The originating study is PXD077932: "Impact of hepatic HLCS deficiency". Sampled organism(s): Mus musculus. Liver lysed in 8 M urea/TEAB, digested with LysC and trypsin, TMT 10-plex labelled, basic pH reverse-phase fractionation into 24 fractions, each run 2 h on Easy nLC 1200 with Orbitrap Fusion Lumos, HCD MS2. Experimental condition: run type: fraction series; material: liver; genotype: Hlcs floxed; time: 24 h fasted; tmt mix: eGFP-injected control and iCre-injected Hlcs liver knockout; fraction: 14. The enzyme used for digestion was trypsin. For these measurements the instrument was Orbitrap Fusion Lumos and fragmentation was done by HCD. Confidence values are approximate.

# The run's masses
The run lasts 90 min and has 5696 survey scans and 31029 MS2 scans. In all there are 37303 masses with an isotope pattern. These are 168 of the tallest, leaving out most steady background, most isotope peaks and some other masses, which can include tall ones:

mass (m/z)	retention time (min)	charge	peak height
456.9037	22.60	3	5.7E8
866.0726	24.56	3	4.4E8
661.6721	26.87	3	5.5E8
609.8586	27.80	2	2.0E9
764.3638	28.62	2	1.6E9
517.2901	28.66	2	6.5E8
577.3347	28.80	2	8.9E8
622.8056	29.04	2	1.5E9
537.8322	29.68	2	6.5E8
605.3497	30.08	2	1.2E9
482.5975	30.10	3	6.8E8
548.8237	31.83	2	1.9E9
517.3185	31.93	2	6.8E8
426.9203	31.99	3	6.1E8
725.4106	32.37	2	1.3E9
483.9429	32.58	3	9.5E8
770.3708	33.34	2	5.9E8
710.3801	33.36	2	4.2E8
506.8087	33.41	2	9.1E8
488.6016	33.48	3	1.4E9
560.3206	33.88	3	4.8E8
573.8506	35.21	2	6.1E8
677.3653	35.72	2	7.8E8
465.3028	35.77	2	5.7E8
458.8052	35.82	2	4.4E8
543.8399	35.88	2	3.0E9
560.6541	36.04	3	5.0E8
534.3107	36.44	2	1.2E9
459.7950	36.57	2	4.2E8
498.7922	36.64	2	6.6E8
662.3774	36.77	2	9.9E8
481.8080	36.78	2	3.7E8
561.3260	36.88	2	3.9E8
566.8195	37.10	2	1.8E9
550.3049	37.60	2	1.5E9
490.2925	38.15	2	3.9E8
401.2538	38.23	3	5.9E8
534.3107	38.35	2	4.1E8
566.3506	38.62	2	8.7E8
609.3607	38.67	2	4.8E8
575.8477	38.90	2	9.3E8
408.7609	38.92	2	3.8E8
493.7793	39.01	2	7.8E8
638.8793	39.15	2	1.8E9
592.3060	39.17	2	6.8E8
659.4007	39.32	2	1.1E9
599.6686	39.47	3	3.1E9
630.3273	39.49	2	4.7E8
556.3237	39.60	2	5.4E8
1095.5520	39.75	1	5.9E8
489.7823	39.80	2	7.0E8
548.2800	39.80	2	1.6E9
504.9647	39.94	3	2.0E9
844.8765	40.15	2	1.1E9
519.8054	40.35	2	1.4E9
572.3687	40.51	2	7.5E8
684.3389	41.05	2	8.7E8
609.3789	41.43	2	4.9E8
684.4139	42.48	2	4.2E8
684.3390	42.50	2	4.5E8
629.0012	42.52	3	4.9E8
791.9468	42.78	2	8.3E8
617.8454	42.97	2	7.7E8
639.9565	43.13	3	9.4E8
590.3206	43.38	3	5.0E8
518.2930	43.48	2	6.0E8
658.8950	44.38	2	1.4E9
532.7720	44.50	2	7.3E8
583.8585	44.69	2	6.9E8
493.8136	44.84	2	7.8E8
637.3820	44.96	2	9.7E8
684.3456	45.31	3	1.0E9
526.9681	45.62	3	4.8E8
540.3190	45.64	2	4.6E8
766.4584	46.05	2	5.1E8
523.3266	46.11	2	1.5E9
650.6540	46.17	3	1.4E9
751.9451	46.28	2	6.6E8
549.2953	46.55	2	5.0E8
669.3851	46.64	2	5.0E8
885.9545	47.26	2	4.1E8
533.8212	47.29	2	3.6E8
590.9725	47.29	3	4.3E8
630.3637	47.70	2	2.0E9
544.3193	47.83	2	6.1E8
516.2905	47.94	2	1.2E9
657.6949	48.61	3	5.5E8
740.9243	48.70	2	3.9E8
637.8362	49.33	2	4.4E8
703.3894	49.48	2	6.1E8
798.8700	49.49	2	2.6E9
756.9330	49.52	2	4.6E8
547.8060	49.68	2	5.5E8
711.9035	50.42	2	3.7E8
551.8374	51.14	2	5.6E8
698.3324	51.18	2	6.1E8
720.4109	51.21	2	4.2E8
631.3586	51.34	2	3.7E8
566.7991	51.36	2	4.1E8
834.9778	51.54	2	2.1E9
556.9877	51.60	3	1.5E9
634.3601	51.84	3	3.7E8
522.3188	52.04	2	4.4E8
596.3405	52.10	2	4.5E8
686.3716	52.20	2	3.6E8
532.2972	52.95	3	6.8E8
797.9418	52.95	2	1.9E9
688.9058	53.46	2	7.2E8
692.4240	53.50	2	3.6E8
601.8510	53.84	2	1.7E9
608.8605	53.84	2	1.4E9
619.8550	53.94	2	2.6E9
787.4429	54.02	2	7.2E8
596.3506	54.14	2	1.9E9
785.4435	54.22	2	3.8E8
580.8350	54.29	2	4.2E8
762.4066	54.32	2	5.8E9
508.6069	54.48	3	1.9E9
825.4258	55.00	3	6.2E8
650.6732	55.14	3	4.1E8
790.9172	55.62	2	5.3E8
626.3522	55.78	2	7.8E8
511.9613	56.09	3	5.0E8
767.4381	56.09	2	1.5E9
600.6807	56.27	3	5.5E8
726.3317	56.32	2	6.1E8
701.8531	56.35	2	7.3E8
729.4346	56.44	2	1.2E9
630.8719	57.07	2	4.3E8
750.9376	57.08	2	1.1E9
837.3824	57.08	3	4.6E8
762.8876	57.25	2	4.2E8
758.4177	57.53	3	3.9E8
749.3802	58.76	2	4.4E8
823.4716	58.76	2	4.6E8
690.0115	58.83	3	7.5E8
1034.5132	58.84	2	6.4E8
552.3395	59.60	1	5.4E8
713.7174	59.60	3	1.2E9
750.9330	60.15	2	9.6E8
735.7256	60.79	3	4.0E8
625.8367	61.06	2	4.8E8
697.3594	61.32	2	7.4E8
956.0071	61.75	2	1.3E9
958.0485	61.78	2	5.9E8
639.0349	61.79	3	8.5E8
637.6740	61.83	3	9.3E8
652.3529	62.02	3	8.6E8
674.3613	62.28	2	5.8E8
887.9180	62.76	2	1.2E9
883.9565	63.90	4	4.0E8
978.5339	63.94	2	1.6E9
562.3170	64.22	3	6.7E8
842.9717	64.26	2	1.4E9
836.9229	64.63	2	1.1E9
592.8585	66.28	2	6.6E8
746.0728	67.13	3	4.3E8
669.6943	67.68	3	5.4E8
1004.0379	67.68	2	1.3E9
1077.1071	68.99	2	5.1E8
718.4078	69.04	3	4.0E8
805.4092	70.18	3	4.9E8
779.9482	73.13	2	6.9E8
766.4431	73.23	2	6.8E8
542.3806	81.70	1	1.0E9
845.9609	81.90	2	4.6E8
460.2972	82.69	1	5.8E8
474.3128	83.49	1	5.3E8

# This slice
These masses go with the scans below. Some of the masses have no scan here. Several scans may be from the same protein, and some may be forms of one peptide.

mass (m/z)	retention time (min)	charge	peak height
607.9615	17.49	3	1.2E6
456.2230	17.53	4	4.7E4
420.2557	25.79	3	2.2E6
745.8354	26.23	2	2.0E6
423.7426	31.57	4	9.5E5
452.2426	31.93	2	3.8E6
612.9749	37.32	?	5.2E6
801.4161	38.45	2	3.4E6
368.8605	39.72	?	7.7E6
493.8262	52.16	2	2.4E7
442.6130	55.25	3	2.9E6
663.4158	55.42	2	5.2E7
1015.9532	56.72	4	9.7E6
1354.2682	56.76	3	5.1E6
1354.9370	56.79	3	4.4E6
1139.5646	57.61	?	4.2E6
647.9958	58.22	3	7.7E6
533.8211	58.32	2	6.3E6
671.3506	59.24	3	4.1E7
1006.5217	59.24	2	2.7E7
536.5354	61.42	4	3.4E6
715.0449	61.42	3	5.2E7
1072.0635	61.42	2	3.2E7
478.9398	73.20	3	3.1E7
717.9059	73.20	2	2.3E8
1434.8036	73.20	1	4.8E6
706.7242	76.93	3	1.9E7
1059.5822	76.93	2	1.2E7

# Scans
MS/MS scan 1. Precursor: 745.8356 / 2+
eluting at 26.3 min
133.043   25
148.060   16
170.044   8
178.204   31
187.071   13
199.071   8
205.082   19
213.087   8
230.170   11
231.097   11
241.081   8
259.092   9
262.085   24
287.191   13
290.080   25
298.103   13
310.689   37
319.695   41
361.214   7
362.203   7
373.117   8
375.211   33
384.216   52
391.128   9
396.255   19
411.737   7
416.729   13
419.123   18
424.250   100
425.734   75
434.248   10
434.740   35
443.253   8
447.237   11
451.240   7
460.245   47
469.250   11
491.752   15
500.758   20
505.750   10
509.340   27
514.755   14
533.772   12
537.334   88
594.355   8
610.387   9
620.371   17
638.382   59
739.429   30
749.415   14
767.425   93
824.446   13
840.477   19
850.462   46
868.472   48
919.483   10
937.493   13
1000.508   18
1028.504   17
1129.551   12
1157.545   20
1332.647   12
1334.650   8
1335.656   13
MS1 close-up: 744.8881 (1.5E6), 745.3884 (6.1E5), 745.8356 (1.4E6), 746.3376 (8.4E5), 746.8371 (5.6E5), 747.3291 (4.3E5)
Putative IDs:
- (+229.16)-GHLTETC(+57.02)EEGE (99%)
Peak labels:
  133.04 imm C(cam)
  148.06 y1
  187.07 y2-H2O
  205.08 y2
  213.09 int TE-H2O
  230.17 cleaved tag
  231.10 int TE
  241.08 int EE-H2O
  259.09 int EE
  262.09 int TC(+57.02)
  287.19 b1
  290.08 int C(+57.02)E
  373.12 int ETC(+57.02)-H2O
  375.21 b5-H2O²⁺
  384.22 b5²⁺
  391.13 int ETC(+57.02)
  396.26 a2
  419.12 int C(+57.02)EE
  424.25 b2
  425.73 b6-H2O²⁺
  434.74 b6²⁺
  505.75 b7-H2O²⁺
  509.34 a3
  514.76 b7²⁺
  537.33 b3
  610.39 a4
  620.37 b4-H2O
  638.38 b4
  739.43 a5
  749.42 b5-H2O
  767.43 b5
  840.48 a6
  850.46 b6-H2O
  868.47 b6
  1000.51 a7
  1028.50 b7
  1129.55 a8
  1157.55 b8

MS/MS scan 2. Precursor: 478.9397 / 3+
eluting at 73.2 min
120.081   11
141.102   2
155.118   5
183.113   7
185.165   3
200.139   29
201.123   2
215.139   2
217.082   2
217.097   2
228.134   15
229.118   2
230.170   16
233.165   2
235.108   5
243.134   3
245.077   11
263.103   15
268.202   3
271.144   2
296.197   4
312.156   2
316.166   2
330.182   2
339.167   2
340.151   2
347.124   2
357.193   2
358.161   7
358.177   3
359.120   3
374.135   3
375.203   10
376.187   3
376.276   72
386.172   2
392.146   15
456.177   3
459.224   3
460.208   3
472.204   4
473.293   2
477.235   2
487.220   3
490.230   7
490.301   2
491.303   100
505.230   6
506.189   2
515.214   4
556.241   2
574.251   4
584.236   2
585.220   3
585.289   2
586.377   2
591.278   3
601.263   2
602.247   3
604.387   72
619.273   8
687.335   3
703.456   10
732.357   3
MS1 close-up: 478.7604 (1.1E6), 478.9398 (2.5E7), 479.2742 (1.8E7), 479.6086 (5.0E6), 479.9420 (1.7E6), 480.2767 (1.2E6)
Putative IDs:
- NLFDELVLDK(+229.16) (99%)
Peak labels:
  120.08 imm F
  200.14 a2
  201.12 int LD-CO
  215.14 int EL-CO
  217.08 int DE-CO
  228.13 b2
  229.12 int LD
  230.17 cleaved tag
  235.11 int FD-CO
  243.13 int EL
  245.08 int DE
  263.10 int FD
  340.15 int DEL-H2O
  357.19 b3-H2O
  358.16 int DEL
  358.18 b3-NH3
  374.14 int FDE-H2O
  375.20 b3
  376.19 int LFD
  376.28 y1
  392.15 int FDE
  473.29 y6²⁺
  490.23 b4
  491.30 y2
  505.23 int LFDE
  586.38 y3-H2O
  591.28 a5
  601.26 b5-H2O
  602.25 b5-NH3
  604.39 y3
  619.27 b5
  703.46 y4
  732.36 b6

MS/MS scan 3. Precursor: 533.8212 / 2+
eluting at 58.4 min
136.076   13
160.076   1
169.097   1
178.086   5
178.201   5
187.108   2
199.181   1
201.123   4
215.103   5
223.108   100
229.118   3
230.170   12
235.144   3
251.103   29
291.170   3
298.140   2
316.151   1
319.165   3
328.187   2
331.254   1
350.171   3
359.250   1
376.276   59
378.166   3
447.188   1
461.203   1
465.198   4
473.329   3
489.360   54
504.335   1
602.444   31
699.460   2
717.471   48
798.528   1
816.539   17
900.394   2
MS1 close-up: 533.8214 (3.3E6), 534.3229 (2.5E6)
Putative IDs:
- SYVDLLK(+229.16) (98%)
Peak labels:
  136.08 imm Y
  187.11 int VD-CO
  201.12 int DL-CO
  215.10 int VD
  223.11 a2
  229.12 int DL
  230.17 cleaved tag
  251.10 b2
  328.19 int VDL
  350.17 b3
  359.25 y1-NH3
  376.28 y1
  378.17 int YVD
  447.19 b4-H2O
  465.20 b4
  489.36 y2
  602.44 y3
  699.46 y4-H2O
  717.47 y4
  798.53 y5-H2O
  816.54 y5

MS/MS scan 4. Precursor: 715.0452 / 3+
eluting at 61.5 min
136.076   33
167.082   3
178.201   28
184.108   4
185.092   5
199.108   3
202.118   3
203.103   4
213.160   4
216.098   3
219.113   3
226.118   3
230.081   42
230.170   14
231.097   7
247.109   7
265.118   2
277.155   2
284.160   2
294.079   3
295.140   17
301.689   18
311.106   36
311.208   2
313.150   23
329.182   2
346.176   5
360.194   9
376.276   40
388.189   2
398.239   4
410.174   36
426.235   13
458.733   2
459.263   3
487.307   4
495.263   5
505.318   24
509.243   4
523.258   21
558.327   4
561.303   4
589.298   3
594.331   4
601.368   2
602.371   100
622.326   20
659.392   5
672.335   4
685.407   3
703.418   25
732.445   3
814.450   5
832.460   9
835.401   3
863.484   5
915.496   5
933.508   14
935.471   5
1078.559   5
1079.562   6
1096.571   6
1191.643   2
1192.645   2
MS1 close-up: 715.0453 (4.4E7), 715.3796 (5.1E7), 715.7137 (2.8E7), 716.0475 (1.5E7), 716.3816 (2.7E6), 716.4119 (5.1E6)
Putative IDs:
- YM(+15.99)VLVPSQLYTETPEK(+229.16) (99%)
Peak labels:
  136.08 imm Y
  167.08 int PS-H2O
  185.09 int PS
  199.11 int TP
  203.10 int TE-CO
  213.16 int VL
  216.10 int SQ
  230.17 cleaved tag
  231.10 int TE
  247.11 b2-CH4SO
  265.12 int YT
  277.16 int LY
  284.16 int VPS
  295.14 int PSQ-H2O
  301.69 y3²⁺
  311.11 b2
  313.15 int PSQ
  329.18 int SQL
  346.18 b3-CH4SO
  360.19 int M(+15.99)VL
  376.28 y1
  410.17 b3
  426.24 int PSQL
  459.26 b4-CH4SO
  487.31 y2-H2O
  495.26 a4
  505.32 y2
  523.26 b4
  558.33 b5-CH4SO
  589.30 int PSQLY
  594.33 a5
  602.37 y3
  622.33 b5
  685.41 y4-H2O
  703.42 y4
  814.45 y5-H2O
  832.46 y5
  915.50 y6-H2O
  933.51 y6
  1078.56 y7-H2O
  1079.56 y7-H2O iso1
  1096.57 y7
  1191.64 y8-H2O
  1192.65 y8-H2O iso1

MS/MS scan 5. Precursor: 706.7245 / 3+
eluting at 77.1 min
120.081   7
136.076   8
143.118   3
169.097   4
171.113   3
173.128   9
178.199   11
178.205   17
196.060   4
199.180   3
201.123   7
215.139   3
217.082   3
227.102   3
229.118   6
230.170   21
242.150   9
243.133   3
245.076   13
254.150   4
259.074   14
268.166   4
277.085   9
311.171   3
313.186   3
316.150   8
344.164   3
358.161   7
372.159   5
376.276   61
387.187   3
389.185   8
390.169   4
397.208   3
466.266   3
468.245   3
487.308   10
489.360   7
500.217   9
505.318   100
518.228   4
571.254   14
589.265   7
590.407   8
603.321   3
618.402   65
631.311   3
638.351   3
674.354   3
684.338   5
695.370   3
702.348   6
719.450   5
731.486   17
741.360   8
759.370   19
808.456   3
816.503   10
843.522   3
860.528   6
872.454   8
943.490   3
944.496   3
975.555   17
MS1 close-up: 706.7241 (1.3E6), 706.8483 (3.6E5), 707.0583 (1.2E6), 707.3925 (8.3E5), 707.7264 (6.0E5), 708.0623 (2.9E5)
Putative IDs:
- EM(+15.99)LQALGLASIDELIEK(+229.16) (99%)
Peak labels:
  143.12 int LG-CO
  171.11 int LG
  173.13 int SI-CO
  201.12 int SI
  215.14 int EL-CO
  217.08 int DE-CO
  229.12 int ID
  230.17 cleaved tag
  242.15 int LQ
  243.13 int EL
  245.08 int DE
  259.07 b2-H2O
  277.09 b2
  313.19 int LQA
  316.15 int SID
  358.16 int IDE
  372.16 b3-H2O
  376.28 y1
  387.19 int ASID
  389.19 int M(+15.99)LQ
  390.17 b3
  487.31 y2-H2O
  500.22 b4-H2O
  505.32 y2
  518.23 b4
  571.25 b5-H2O
  589.27 b5
  618.40 y3
  638.35 b6-CH4SO
  674.35 a6
  684.34 b6-H2O
  695.37 b7-CH4SO
  702.35 b6
  731.49 y4
  741.36 b7-H2O
  759.37 b7
  808.46 b8-CH4SO
  860.53 y5
  872.45 b8
  943.49 b9
  944.50 b9 iso1
  975.56 y6

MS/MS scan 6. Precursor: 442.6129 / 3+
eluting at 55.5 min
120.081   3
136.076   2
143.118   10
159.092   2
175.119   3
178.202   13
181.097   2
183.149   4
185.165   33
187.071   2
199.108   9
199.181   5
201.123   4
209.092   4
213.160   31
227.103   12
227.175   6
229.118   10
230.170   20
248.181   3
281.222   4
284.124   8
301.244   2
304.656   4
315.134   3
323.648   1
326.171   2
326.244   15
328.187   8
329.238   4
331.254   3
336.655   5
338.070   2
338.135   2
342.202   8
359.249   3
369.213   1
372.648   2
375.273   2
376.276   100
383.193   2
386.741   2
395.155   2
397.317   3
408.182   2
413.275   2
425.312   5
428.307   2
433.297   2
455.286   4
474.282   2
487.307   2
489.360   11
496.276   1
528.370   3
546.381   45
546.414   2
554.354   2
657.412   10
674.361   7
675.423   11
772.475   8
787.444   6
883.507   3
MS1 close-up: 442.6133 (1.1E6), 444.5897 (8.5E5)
Putative IDs:
- VLIVEPEGIK(+229.16) (99%)
Peak labels:
  185.17 a2
  187.07 int EG
  199.11 int EP-CO
  199.18 int LI-CO
  201.12 int VE-CO
  209.09 int EP-H2O
  213.16 b2
  227.10 int EP
  227.18 int LI
  229.12 int VE
  230.17 cleaved tag
  284.12 int PEG
  326.17 int VEP
  326.24 b3
  342.20 int IVE
  359.25 y1-NH3
  376.28 y1
  386.74 y5²⁺
  397.32 a4
  425.31 b4
  455.29 int LIVE
  489.36 y2
  528.37 y3-H2O
  546.38 y3
  554.35 b5
  657.41 y4-H2O
  675.42 y4
  772.48 y5
  883.51 y6-H2O

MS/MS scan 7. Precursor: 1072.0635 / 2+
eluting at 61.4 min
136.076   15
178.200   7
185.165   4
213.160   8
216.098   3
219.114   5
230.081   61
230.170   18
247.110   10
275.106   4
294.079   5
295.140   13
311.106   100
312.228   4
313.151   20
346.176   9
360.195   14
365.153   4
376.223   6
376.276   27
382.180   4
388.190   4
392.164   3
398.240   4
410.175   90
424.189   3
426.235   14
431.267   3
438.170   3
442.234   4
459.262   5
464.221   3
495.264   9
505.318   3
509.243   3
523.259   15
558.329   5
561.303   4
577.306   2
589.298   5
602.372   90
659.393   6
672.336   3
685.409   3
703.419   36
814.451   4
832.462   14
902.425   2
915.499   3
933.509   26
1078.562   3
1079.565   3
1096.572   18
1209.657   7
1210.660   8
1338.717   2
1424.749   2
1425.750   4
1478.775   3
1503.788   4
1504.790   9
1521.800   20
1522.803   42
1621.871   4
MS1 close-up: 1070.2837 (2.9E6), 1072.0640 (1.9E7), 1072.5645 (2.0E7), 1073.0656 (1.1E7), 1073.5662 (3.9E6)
Same neutral mass as scan 4, at another charge and at about the same time. The peaks in common include that scan's b4, y1, y2, y3, y4, y5, y6 and y7.
Putative IDs:
- YM(+15.99)VLVPSQLYTETPEK(+229.16) (99%)
Peak labels:
  136.08 imm Y
  185.17 int VL-CO
  213.16 int VL
  216.10 int SQ
  230.17 cleaved tag
  247.11 b2-CH4SO
  295.14 int PSQ-H2O
  311.11 b2
  312.23 int VLV
  313.15 int PSQ
  346.18 b3-CH4SO
  360.20 int M(+15.99)VL
  376.28 y1
  382.18 a3
  392.16 b3-H2O
  410.18 b3
  426.24 int PSQL
  459.26 b4-CH4SO
  495.26 a4
  505.32 y2
  523.26 b4
  558.33 b5-CH4SO
  589.30 int PSQLY
  602.37 y3
  685.41 y4-H2O
  703.42 y4
  814.45 y5-H2O
  832.46 y5
  915.50 y6-H2O
  933.51 y6
  1078.56 y7-H2O
  1079.57 y7-H2O iso1
  1096.57 y7
  1209.66 y8
  1210.66 y8 iso1
  1424.75 y10
  1425.75 y10 iso1
  1503.79 y11-H2O
  1521.80 y11

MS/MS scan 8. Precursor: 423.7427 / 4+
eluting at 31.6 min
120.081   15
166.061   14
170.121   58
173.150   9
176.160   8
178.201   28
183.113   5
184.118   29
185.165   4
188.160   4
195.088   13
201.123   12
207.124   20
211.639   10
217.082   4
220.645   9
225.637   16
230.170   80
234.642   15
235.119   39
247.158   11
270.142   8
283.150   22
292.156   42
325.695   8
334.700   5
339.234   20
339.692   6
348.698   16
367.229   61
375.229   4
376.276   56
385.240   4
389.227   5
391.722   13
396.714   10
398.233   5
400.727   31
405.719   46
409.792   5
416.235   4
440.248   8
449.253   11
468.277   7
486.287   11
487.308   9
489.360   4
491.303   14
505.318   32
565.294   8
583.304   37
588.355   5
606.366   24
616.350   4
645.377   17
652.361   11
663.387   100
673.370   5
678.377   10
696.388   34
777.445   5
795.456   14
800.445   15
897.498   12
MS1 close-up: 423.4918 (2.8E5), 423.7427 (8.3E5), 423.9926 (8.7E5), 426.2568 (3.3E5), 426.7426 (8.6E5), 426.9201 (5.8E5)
Putative IDs:
- (+229.16)-HTN(+0.98)LVPHGTEK(+229.16) (99%)
Peak labels:
  184.12 b1²⁺
  195.09 int HG
  207.12 int PH-CO
  217.08 int TN(+0.98)
  225.64 b2-H2O²⁺
  230.17 cleaved tag
  234.64 b2²⁺
  235.12 int PH
  283.15 b3-H2O²⁺
  292.16 b3²⁺
  339.23 a1
  339.69 b4-H2O²⁺
  348.70 b4²⁺
  367.23 b1
  376.28 y1
  389.23 b5-H2O²⁺
  391.72 y5-H2O²⁺
  398.23 b5²⁺
  400.73 y5²⁺
  440.25 y6-H2O²⁺
  449.25 y6²⁺
  468.28 b2
  487.31 y2-H2O
  505.32 y2
  565.29 b3-H2O
  583.30 b3
  588.36 y3-H2O
  606.37 y3
  645.38 y4-H2O
  663.39 y4
  678.38 b4-H2O
  696.39 b4
  777.45 b5-H2O
  795.46 b5
  800.45 y5
  897.50 y6

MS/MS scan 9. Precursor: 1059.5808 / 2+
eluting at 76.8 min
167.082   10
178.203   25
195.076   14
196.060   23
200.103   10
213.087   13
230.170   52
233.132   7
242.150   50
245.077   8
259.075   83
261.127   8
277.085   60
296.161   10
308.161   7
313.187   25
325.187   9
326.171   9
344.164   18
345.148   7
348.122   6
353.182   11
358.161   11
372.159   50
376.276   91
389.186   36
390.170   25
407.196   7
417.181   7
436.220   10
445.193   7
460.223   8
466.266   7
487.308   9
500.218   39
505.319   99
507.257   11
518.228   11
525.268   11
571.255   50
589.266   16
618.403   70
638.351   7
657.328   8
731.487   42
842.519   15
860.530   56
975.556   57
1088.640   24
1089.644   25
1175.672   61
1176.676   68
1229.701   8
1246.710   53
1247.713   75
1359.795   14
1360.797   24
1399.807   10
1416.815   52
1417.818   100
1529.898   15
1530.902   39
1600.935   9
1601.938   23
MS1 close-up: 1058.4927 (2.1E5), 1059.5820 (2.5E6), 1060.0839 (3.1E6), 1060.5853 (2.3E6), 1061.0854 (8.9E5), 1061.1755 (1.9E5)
Same neutral mass as scan 5, at another charge and at about the same time. Shared peaks include that scan's b4, b5, y1, y2, y3, y4, y5 and y6.
Putative IDs:
- EM(+15.99)LQALGLASIDELIEK(+229.16) (99%)
Peak labels:
  200.10 int QA
  213.09 b2-CH4SO
  230.17 cleaved tag
  233.13 int M(+15.99)L-CO
  242.15 int LQ
  245.08 int DE
  259.08 b2-H2O
  261.13 int M(+15.99)L
  277.09 b2
  313.19 int LQA
  326.17 b3-CH4SO
  358.16 int IDE
  372.16 b3-H2O
  376.28 y1
  389.19 int M(+15.99)LQ
  390.17 b3
  445.19 int SIDE
  460.22 int M(+15.99)LQA
  487.31 y2-H2O
  500.22 b4-H2O
  505.32 y2
  518.23 b4
  525.27 b5-CH4SO
  571.26 b5-H2O
  589.27 b5
  618.40 y3
  638.35 b6-CH4SO
  731.49 y4
  842.52 y5-H2O
  860.53 y5
  975.56 y6
  1088.64 y7
  1089.64 y7 iso1
  1175.67 y8
  1176.68 y8 iso1
  1246.71 y9
  1247.71 y9 iso1
  1359.80 y10
  1360.80 y10 iso1
  1416.82 y11
  1529.90 y12
  1600.94 y13

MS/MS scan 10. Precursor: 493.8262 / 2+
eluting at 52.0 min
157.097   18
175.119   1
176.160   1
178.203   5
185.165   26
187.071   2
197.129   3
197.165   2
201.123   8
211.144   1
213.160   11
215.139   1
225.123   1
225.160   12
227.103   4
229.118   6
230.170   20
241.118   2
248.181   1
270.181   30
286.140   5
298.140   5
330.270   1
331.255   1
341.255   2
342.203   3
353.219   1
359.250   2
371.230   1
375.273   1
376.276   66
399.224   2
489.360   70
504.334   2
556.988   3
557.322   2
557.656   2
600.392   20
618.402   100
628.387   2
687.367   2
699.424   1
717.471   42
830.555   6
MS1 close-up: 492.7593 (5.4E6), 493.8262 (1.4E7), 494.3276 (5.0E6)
Putative IDs:
- GVLVELK(+229.16) (98%)
Peak labels:
  157.10 b2
  185.17 int VL-CO
  201.12 int VE-CO
  213.16 int VL
  229.12 int VE
  230.17 cleaved tag
  270.18 b3
  342.20 int LVE
  359.25 y1-NH3
  376.28 y1
  489.36 y2
  600.39 y3-H2O
  618.40 y3
  717.47 y4
  830.56 y5

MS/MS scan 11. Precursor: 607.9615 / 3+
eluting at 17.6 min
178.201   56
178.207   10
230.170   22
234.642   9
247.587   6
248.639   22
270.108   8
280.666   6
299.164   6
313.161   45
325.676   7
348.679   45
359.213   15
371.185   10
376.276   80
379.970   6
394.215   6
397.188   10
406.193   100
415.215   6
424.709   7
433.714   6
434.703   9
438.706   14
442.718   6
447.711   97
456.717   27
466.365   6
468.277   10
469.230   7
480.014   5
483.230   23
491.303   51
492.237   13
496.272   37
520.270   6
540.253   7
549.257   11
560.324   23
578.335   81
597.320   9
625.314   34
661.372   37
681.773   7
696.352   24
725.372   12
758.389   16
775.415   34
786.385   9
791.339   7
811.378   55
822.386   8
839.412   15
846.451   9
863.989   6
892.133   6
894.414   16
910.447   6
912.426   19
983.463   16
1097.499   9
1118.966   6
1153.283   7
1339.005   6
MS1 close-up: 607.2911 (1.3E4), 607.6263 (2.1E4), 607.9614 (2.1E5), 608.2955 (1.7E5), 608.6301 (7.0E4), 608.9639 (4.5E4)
Putative IDs:
- (+229.16)-EHEADTANM(+15.99)SDK(+229.16) (99%)
Peak labels:
  230.17 cleaved tag
  248.64 b2²⁺
  280.67 y3-H2O²⁺
  313.16 b3²⁺
  348.68 b4²⁺
  359.21 b1
  376.28 y1
  397.19 b5-H2O²⁺
  406.19 b5²⁺
  447.71 b6-H2O²⁺
  456.72 b6²⁺
  468.28 a2
  483.23 b7-H2O²⁺
  491.30 y2
  492.24 b7²⁺
  496.27 b2
  540.25 b8-H2O²⁺
  549.26 b8²⁺
  560.32 y3-H2O
  578.34 y3
  597.32 a3
  625.31 b3
  661.37 y4-CH4SO
  696.35 b4
  725.37 y4
  775.42 y5-CH4SO
  811.38 b5
  822.39 y5-NH3
  839.41 y5
  846.45 y6-CH4SO
  894.41 b6-H2O
  910.45 y6
  912.43 b6
  983.46 b7
  1097.50 b8

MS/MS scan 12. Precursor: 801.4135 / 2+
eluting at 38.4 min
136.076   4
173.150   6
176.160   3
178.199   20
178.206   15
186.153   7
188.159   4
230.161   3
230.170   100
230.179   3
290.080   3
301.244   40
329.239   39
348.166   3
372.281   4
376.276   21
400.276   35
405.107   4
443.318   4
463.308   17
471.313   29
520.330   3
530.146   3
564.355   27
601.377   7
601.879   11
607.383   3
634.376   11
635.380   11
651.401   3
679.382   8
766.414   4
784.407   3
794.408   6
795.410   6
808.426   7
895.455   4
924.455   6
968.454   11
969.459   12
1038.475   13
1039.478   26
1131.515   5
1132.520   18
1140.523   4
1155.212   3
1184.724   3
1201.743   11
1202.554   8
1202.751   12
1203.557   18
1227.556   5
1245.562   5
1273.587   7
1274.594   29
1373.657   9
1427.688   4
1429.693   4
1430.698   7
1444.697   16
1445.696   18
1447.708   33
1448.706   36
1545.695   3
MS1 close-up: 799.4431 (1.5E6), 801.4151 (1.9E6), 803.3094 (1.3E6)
Putative IDs:
- (+229.16)-VAAYC(+57.02)EDTSK(+229.16) (99%)
Peak labels:
  136.08 imm Y
  230.17 cleaved tag
  301.24 a1
  329.24 b1
  372.28 a2
  376.28 y1
  400.28 b2
  405.11 int C(+57.02)ED
  443.32 a3
  463.31 y2
  471.31 b3
  564.36 y3
  634.38 b4
  679.38 y4
  766.41 a5
  794.41 b5
  808.43 y5
  968.45 y6
  969.46 y6 iso1
  1038.48 b7
  1131.52 y7
  1202.55 y8
  1273.59 y9

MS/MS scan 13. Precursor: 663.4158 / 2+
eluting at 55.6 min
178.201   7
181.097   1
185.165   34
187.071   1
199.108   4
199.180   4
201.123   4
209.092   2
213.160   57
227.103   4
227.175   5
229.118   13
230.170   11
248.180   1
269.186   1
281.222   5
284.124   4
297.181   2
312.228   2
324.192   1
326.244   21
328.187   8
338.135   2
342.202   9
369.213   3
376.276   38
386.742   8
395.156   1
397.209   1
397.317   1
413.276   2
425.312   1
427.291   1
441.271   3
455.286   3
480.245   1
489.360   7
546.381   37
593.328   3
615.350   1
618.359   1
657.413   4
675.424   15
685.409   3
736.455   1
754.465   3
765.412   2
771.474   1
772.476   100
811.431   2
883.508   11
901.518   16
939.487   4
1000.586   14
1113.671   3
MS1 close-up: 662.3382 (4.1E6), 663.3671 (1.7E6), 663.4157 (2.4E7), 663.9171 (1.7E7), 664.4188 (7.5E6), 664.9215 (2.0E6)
The same neutral mass as scan 6, in a different charge state and at about the same time. Shared peaks include that scan's b3, b4, y1, y2, y3, y4, y5 and y5²⁺.
Putative IDs:
- VLIVEPEGIK(+229.16) (99%)
Peak labels:
  185.17 a2
  187.07 int EG
  199.11 int EP-CO
  199.18 int LI-CO
  201.12 int VE-CO
  209.09 int EP-H2O
  213.16 b2
  227.10 int EP
  227.18 int LI
  229.12 int VE
  230.17 cleaved tag
  284.12 int PEG
  324.19 int IVE-H2O
  326.24 b3
  342.20 int IVE
  376.28 y1
  386.74 y5²⁺
  397.21 int PEGI
  397.32 a4
  425.31 b4
  455.29 int LIVE
  489.36 y2
  546.38 y3
  657.41 y4-H2O
  675.42 y4
  754.47 y5-H2O
  772.48 y5
  883.51 y6-H2O
  901.52 y6
  1000.59 y7
  1113.67 y8

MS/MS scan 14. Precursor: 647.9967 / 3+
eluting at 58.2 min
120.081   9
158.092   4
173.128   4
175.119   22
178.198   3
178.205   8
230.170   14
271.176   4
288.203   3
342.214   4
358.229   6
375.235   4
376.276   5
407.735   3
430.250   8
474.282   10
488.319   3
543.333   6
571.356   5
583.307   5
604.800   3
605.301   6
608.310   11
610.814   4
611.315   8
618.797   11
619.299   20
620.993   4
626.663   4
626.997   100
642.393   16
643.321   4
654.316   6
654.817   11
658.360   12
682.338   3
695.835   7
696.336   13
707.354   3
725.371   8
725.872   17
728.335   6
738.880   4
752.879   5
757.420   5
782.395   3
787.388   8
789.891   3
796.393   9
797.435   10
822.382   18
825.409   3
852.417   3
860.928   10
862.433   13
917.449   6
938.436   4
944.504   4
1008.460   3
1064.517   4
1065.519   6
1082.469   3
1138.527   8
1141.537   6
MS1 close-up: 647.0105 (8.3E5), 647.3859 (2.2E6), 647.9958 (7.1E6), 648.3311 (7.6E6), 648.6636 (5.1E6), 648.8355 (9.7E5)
Putative IDs:
- (+229.16)-AELDRFC(+57.02)DAM(+15.99)ISIR (99%)
Peak labels:
  120.08 imm F
  158.09 y1-NH3
  175.12 y1
  230.17 cleaved tag
  271.18 y2-NH3
  288.20 y2
  375.24 y3
  407.74 b5²⁺
  430.25 b2
  488.32 y4
  543.33 b3
  571.36 y5-CH4SO
  618.80 b8²⁺
  626.66 parent-CH4SO³⁺
  642.39 y6-CH4SO
  654.32 b9²⁺
  658.36 b4
  757.42 y7-CH4SO
  797.44 b5-NH3
  917.45 y8-CH4SO
  944.50 b6-NH3
  1064.52 y9-CH4SO

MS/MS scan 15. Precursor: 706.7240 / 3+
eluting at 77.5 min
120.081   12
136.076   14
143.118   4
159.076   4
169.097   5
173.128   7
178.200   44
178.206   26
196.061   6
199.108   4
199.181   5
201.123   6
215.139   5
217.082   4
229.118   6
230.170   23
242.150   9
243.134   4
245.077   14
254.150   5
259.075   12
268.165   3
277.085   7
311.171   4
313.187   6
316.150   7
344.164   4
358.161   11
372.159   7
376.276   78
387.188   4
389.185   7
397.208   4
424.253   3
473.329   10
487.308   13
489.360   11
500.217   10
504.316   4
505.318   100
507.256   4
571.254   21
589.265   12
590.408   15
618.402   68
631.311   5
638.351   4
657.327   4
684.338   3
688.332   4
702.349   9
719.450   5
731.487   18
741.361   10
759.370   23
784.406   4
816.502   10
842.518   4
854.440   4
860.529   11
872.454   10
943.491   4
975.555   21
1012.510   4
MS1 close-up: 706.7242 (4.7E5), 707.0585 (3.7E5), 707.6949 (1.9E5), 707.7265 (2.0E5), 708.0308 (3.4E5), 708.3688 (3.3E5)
Same precursor as scan 5 and at about the same time. Shared peaks include that scan's b8, b9, y1, y2, y3, y4, y5 and y6.
Putative IDs:
- EM(+15.99)LQALGLASIDELIEK(+229.16) (99%)
Peak labels:
  159.08 int AS
  173.13 int SI-CO
  201.12 int SI
  215.14 int EL-CO
  217.08 int DE-CO
  229.12 int ID
  230.17 cleaved tag
  242.15 int LQ
  243.13 int EL
  245.08 int DE
  259.08 b2-H2O
  277.09 b2
  313.19 int LQA
  316.15 int SID
  358.16 int IDE
  372.16 b3-H2O
  376.28 y1
  387.19 int ASID
  389.19 int M(+15.99)LQ
  487.31 y2-H2O
  500.22 b4-H2O
  505.32 y2
  571.25 b5-H2O
  589.27 b5
  618.40 y3
  638.35 b6-CH4SO
  684.34 b6-H2O
  702.35 b6
  731.49 y4
  741.36 b7-H2O
  759.37 b7
  842.52 y5-H2O
  854.44 b8-H2O
  860.53 y5
  872.45 b8
  943.49 b9
  975.56 y6
  1012.51 b10-H2O

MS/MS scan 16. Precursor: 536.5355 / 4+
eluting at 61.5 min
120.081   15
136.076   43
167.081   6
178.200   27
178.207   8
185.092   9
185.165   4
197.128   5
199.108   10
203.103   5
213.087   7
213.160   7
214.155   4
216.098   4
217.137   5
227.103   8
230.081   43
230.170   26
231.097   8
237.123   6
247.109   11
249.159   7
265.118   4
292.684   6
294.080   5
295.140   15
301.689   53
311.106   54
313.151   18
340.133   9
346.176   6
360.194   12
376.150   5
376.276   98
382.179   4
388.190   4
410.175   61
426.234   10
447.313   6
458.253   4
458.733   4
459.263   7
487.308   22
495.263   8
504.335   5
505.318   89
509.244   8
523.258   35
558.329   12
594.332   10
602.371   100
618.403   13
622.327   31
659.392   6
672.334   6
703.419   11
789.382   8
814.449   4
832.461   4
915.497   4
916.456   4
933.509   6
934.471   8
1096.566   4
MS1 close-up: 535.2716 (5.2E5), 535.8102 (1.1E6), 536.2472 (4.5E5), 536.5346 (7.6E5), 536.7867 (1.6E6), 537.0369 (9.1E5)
Same neutral mass as scan 7, in a different charge state and at about the same time. The peaks in common include that scan's b4, y1, y2, y3, y4, y5, y6 and y7.
Putative IDs:
- YM(+15.99)VLVPSQLYTETPEK(+229.16) (99%)
Peak labels:
  136.08 imm Y
  167.08 int PS-H2O
  185.09 int PS
  185.17 int VL-CO
  197.13 int VP
  199.11 int TP
  203.10 int TE-CO
  213.09 int TE-H2O
  213.16 int VL
  216.10 int SQ
  227.10 int PE
  230.17 cleaved tag
  231.10 int TE
  237.12 int YT-CO
  247.11 b2-CH4SO
  265.12 int YT
  292.68 y3-H2O²⁺
  295.14 int PSQ-H2O
  301.69 y3²⁺
  311.11 b2
  313.15 int PSQ
  346.18 b3-CH4SO
  360.19 int M(+15.99)VL
  376.28 y1
  382.18 a3
  410.18 b3
  426.23 int PSQL
  458.25 y6-H2O²⁺
  459.26 b4-CH4SO
  487.31 y2-H2O
  495.26 a4
  505.32 y2
  523.26 b4
  558.33 b5-CH4SO
  594.33 a5
  602.37 y3
  622.33 b5
  703.42 y4
  814.45 y5-H2O
  832.46 y5
  915.50 y6-H2O
  916.46 b8-H2O
  933.51 y6
  934.47 b8
  1096.57 y7

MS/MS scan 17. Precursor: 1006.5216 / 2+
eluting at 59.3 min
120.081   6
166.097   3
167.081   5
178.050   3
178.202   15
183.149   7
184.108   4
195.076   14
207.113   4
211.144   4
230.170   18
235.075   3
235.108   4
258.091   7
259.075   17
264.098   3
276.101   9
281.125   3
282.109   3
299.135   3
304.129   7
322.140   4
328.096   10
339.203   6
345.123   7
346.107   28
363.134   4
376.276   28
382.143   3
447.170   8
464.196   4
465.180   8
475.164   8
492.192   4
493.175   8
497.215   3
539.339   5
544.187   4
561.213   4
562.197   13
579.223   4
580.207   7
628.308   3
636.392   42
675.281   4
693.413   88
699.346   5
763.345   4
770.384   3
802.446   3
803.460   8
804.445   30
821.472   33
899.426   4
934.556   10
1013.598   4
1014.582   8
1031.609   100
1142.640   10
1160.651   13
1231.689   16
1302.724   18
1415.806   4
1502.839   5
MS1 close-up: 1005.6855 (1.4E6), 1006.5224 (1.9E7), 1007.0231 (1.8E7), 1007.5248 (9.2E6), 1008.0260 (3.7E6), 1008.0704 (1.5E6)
Putative IDs:
- QM(+15.99)SFSLAAEPIQGPYK(+229.16) (99%)
Peak labels:
  120.08 imm F
  183.15 int PI-CO
  207.11 int SF-CO
  211.14 int PI
  230.17 cleaved tag
  235.08 int M(+15.99)S
  235.11 int SF
  258.09 b2-H2O
  259.08 b2-NH3
  276.10 b2
  299.14 b3-CH4SO
  304.13 int SFS-H2O
  322.14 int SFS
  339.20 int PIQ
  345.12 b3-H2O
  346.11 b3-NH3
  363.13 b3
  376.28 y1
  382.14 int M(+15.99)SF
  492.19 b4-H2O
  493.18 b4-NH3
  539.34 y2
  579.22 b5-H2O
  580.21 b5-NH3
  636.39 y3
  693.41 y4
  763.35 b7-H2O
  804.45 y5-NH3
  821.47 y5
  934.56 y6
  1014.58 y7-NH3
  1031.61 y7
  1142.64 y8-H2O
  1160.65 y8
  1231.69 y9
  1302.72 y10
  1415.81 y11
  1502.84 y12

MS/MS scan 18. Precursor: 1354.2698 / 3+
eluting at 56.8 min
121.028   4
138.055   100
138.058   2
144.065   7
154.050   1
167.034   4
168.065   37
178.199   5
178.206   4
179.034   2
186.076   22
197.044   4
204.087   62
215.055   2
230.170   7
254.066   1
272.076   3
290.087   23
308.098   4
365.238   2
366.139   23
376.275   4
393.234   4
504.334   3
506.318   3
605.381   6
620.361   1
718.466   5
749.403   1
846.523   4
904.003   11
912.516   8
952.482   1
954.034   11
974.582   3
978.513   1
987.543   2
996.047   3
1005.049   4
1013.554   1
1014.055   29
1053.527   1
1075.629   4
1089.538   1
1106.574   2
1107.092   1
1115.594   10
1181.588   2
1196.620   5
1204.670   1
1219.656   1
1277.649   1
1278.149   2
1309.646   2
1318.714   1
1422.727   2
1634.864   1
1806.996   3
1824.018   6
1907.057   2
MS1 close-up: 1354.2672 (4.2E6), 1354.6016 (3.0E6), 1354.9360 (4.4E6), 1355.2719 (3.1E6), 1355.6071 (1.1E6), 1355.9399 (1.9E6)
Putative IDs:
- (+229.16)-YLN(+2236.76)ETQQLTQK(+229.16) (90%)
Peak labels:
  138.06 oxonium HexNAc fragment
  144.07 oxonium HexNAc fragment
  168.07 oxonium HexNAc-2H2O
  186.08 oxonium HexNAc-H2O
  204.09 oxonium HexNAc
  230.17 cleaved tag
  290.09 oxonium NeuGc-H2O
  308.10 oxonium NeuGc
  365.24 a1
  366.14 oxonium HexHexNAc
  376.28 y1
  393.23 b1
  504.33 y2
  506.32 b2
  605.38 y3
  620.36 b3
  718.47 y4
  749.40 b4
  846.52 y5
  912.52 Y0²⁺
  974.58 y6
  978.51 b6
  1014.06 Y1²⁺
  1075.63 y7
  1089.54 b7-NH3
  1106.57 b7
  1115.59 Y2²⁺
  1196.62 Y3²⁺
  1204.67 y8
  1219.66 b8
  1277.65 Y4²⁺
  1278.15 Y4²⁺ iso1
  1318.71 y9
  1824.02 Y0

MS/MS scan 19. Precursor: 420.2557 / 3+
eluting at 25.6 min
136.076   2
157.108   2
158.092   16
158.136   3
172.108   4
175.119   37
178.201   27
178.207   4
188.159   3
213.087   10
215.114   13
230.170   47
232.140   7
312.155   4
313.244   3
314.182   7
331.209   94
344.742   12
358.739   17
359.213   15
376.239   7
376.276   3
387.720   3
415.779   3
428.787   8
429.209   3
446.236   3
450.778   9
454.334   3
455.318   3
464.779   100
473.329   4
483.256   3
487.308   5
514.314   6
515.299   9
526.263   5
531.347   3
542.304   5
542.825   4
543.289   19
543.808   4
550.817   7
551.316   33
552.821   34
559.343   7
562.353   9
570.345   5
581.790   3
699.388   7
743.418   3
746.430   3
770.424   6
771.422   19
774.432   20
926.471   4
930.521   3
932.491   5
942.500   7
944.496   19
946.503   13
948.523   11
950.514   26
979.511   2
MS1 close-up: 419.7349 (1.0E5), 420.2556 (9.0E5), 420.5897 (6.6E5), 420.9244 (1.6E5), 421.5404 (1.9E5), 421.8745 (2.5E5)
Putative IDs:
- (+229.16)-EK(+229.16)PDVGR (99%)
Peak labels:
  157.11 y1-H2O
  158.09 y1-NH3
  175.12 y1
  213.09 int PD
  215.11 y2-NH3
  230.17 cleaved tag
  232.14 y2
  312.16 int PDV
  314.18 y3-NH3
  331.21 y3
  358.74 b2²⁺
  359.21 b1
  429.21 y4-NH3
  446.24 y4
  450.78 y6²⁺
  455.32 int K(+229.16)P
  464.78 b4²⁺
  514.31 b5²⁺
  526.26 y5-NH3
  542.83 b6²⁺
  543.29 y5
  570.35 int K(+229.16)PD

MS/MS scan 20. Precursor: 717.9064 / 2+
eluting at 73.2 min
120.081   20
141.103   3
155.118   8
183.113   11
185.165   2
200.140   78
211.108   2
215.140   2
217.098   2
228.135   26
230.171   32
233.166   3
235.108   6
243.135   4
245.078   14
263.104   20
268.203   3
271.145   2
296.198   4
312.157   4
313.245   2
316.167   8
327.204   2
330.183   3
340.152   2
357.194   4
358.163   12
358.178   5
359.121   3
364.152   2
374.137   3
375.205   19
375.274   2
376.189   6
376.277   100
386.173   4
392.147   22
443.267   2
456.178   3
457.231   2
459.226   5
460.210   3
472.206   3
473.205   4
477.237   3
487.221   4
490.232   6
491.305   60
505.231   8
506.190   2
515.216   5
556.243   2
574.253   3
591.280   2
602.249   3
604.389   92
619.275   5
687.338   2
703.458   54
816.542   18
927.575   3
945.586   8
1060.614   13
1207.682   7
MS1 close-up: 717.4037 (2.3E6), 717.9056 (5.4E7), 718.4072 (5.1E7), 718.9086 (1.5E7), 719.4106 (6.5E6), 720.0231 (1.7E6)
Same neutral mass as scan 2, in a different charge state and at about the same time. The peaks in common include scan 2's b2, b3, b4, b5, y1, y2, y3 and y4.
Putative IDs:
- NLFDELVLDK(+229.16) (99%)
Peak labels:
  120.08 imm F
  200.14 a2
  211.11 b2-NH3
  215.14 int EL-CO
  228.14 b2
  230.17 cleaved tag
  235.11 int FD-CO
  243.14 int EL
  245.08 int DE
  263.10 int FD
  340.15 int DEL-H2O
  357.19 b3-H2O
  358.16 int DEL
  358.18 b3-NH3
  374.14 int FDE-H2O
  375.21 b3
  376.19 int LFD
  376.28 y1
  392.15 int FDE
  457.23 int DELV
  473.21 b4-NH3
  490.23 b4
  491.31 y2
  505.23 int LFDE
  591.28 a5
  602.25 b5-NH3
  604.39 y3
  619.28 b5
  703.46 y4
  816.54 y5
  927.58 y6-H2O
  945.59 y6
  1060.61 y7
  1207.68 y8

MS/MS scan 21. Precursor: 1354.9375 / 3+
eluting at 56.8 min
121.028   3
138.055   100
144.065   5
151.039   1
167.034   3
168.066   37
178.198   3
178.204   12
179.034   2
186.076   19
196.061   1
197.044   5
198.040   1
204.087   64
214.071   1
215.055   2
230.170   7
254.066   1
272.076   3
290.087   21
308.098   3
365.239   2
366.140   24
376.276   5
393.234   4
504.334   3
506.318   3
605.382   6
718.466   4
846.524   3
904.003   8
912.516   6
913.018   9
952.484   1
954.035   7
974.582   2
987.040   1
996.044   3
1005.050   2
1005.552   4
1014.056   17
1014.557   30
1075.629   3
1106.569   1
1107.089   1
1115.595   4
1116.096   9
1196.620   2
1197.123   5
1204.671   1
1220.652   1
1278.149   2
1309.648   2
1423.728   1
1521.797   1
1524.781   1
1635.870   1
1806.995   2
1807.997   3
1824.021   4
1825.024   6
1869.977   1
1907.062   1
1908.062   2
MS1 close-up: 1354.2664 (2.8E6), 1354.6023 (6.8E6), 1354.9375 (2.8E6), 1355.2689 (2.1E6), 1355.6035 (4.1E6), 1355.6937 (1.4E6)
Putative IDs:
- (+229.16)-YLN(+2236.76)ETQQLTQK(+229.16) picked at isotope +2 (90%)
Peak labels:
  138.06 oxonium HexNAc fragment
  144.07 oxonium HexNAc fragment
  168.07 oxonium HexNAc-2H2O
  186.08 oxonium HexNAc-H2O
  204.09 oxonium HexNAc
  230.17 cleaved tag
  290.09 oxonium NeuGc-H2O
  308.10 oxonium NeuGc
  365.24 a1
  366.14 oxonium HexHexNAc
  376.28 y1
  393.23 b1
  504.33 y2
  506.32 b2
  605.38 y3
  718.47 y4
  846.52 y5
  912.52 Y0²⁺
  913.02 Y0²⁺ iso1
  974.58 y6
  1014.06 Y1²⁺
  1014.56 Y1²⁺ iso1
  1075.63 y7
  1106.57 b7
  1115.60 Y2²⁺
  1116.10 Y2²⁺ iso1
  1196.62 Y3²⁺
  1197.12 Y3²⁺ iso1
  1204.67 y8
  1824.02 Y0
  1825.02 Y0 iso1

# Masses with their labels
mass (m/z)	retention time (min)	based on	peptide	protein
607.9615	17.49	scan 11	(+229.16)-EHEADTANM(+15.99)SDK(+229.16)	Naa15
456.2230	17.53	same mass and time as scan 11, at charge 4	(+229.16)-EHEADTANM(+15.99)SDK(+229.16)	Naa15
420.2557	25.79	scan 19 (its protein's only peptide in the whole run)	(+229.16)-EK(+229.16)PDVGR	Cog8 (rests on one peptide)
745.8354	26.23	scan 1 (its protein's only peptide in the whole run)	(+229.16)-GHLTETC(+57.02)EEGE	Tdrp (rests on one peptide)
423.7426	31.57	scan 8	(+229.16)-HTN(+0.98)LVPHGTEK(+229.16)	Mug1
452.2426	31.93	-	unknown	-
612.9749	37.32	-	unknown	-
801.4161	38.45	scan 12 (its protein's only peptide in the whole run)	(+229.16)-VAAYC(+57.02)EDTSK(+229.16)	Atraid (rests on one peptide)
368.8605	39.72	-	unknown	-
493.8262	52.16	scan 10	GVLVELK(+229.16)	Gldc
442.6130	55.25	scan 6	VLIVEPEGIK(+229.16)	Mug1 (or a close relative)
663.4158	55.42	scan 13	VLIVEPEGIK(+229.16)	Mug1 (or a close relative)
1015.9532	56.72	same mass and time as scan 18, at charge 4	(+229.16)-YLN(+2236.76)ETQQLTQK(+229.16)	Mug1
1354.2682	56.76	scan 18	(+229.16)-YLN(+2236.76)ETQQLTQK(+229.16)	Mug1
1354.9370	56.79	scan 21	(+229.16)-YLN(+2236.76)ETQQLTQK(+229.16) picked at isotope +2	Mug1
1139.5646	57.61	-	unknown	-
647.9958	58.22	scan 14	(+229.16)-AELDRFC(+57.02)DAM(+15.99)ISIR	Gldc
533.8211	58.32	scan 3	SYVDLLK(+229.16)	Naa15
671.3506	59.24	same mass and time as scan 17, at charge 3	QM(+15.99)SFSLAAEPIQGPYK(+229.16)	Mug1 (or a close relative)
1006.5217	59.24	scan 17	QM(+15.99)SFSLAAEPIQGPYK(+229.16)	Mug1 (or a close relative)
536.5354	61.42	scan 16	YM(+15.99)VLVPSQLYTETPEK(+229.16)	Mug1 (or a close relative)
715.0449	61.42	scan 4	YM(+15.99)VLVPSQLYTETPEK(+229.16)	Mug1 (or a close relative)
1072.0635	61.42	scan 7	YM(+15.99)VLVPSQLYTETPEK(+229.16)	Mug1 (or a close relative)
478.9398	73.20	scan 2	NLFDELVLDK(+229.16)	Mug1
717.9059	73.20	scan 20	NLFDELVLDK(+229.16)	Mug1
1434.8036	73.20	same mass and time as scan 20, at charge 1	NLFDELVLDK(+229.16)	Mug1
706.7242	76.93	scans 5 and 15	EM(+15.99)LQALGLASIDELIEK(+229.16)	Gldc
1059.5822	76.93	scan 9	EM(+15.99)LQALGLASIDELIEK(+229.16)	Gldc

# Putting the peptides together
- Scans 2, 4, 6, 7, 8, 13, 16, 17, 18, 20 and 21: 6 peptides of Murinoglobulin-1 (Mug1, P28665). These scans cover residues 31-46, 72-81, 189-204, 645-655, 904-913 and 991-1001 of its 1476 residues. 3 of the peptides could also come from a close relative.
- Scans 3 and 11: 2 peptides of N-alpha-acetyltransferase 15, NatA auxiliary subunit (Naa15, Q80UM3). These scans cover residues 537-543 and 579-590 of its 865 residues.
- Scans 5, 9, 10, 14 and 15: 3 peptides of Glycine dehydrogenase (decarboxylating), mitochondrial (Gldc, Q91W43). These scans cover residues 82-98, 246-252 and 919-932 of its 1025 residues.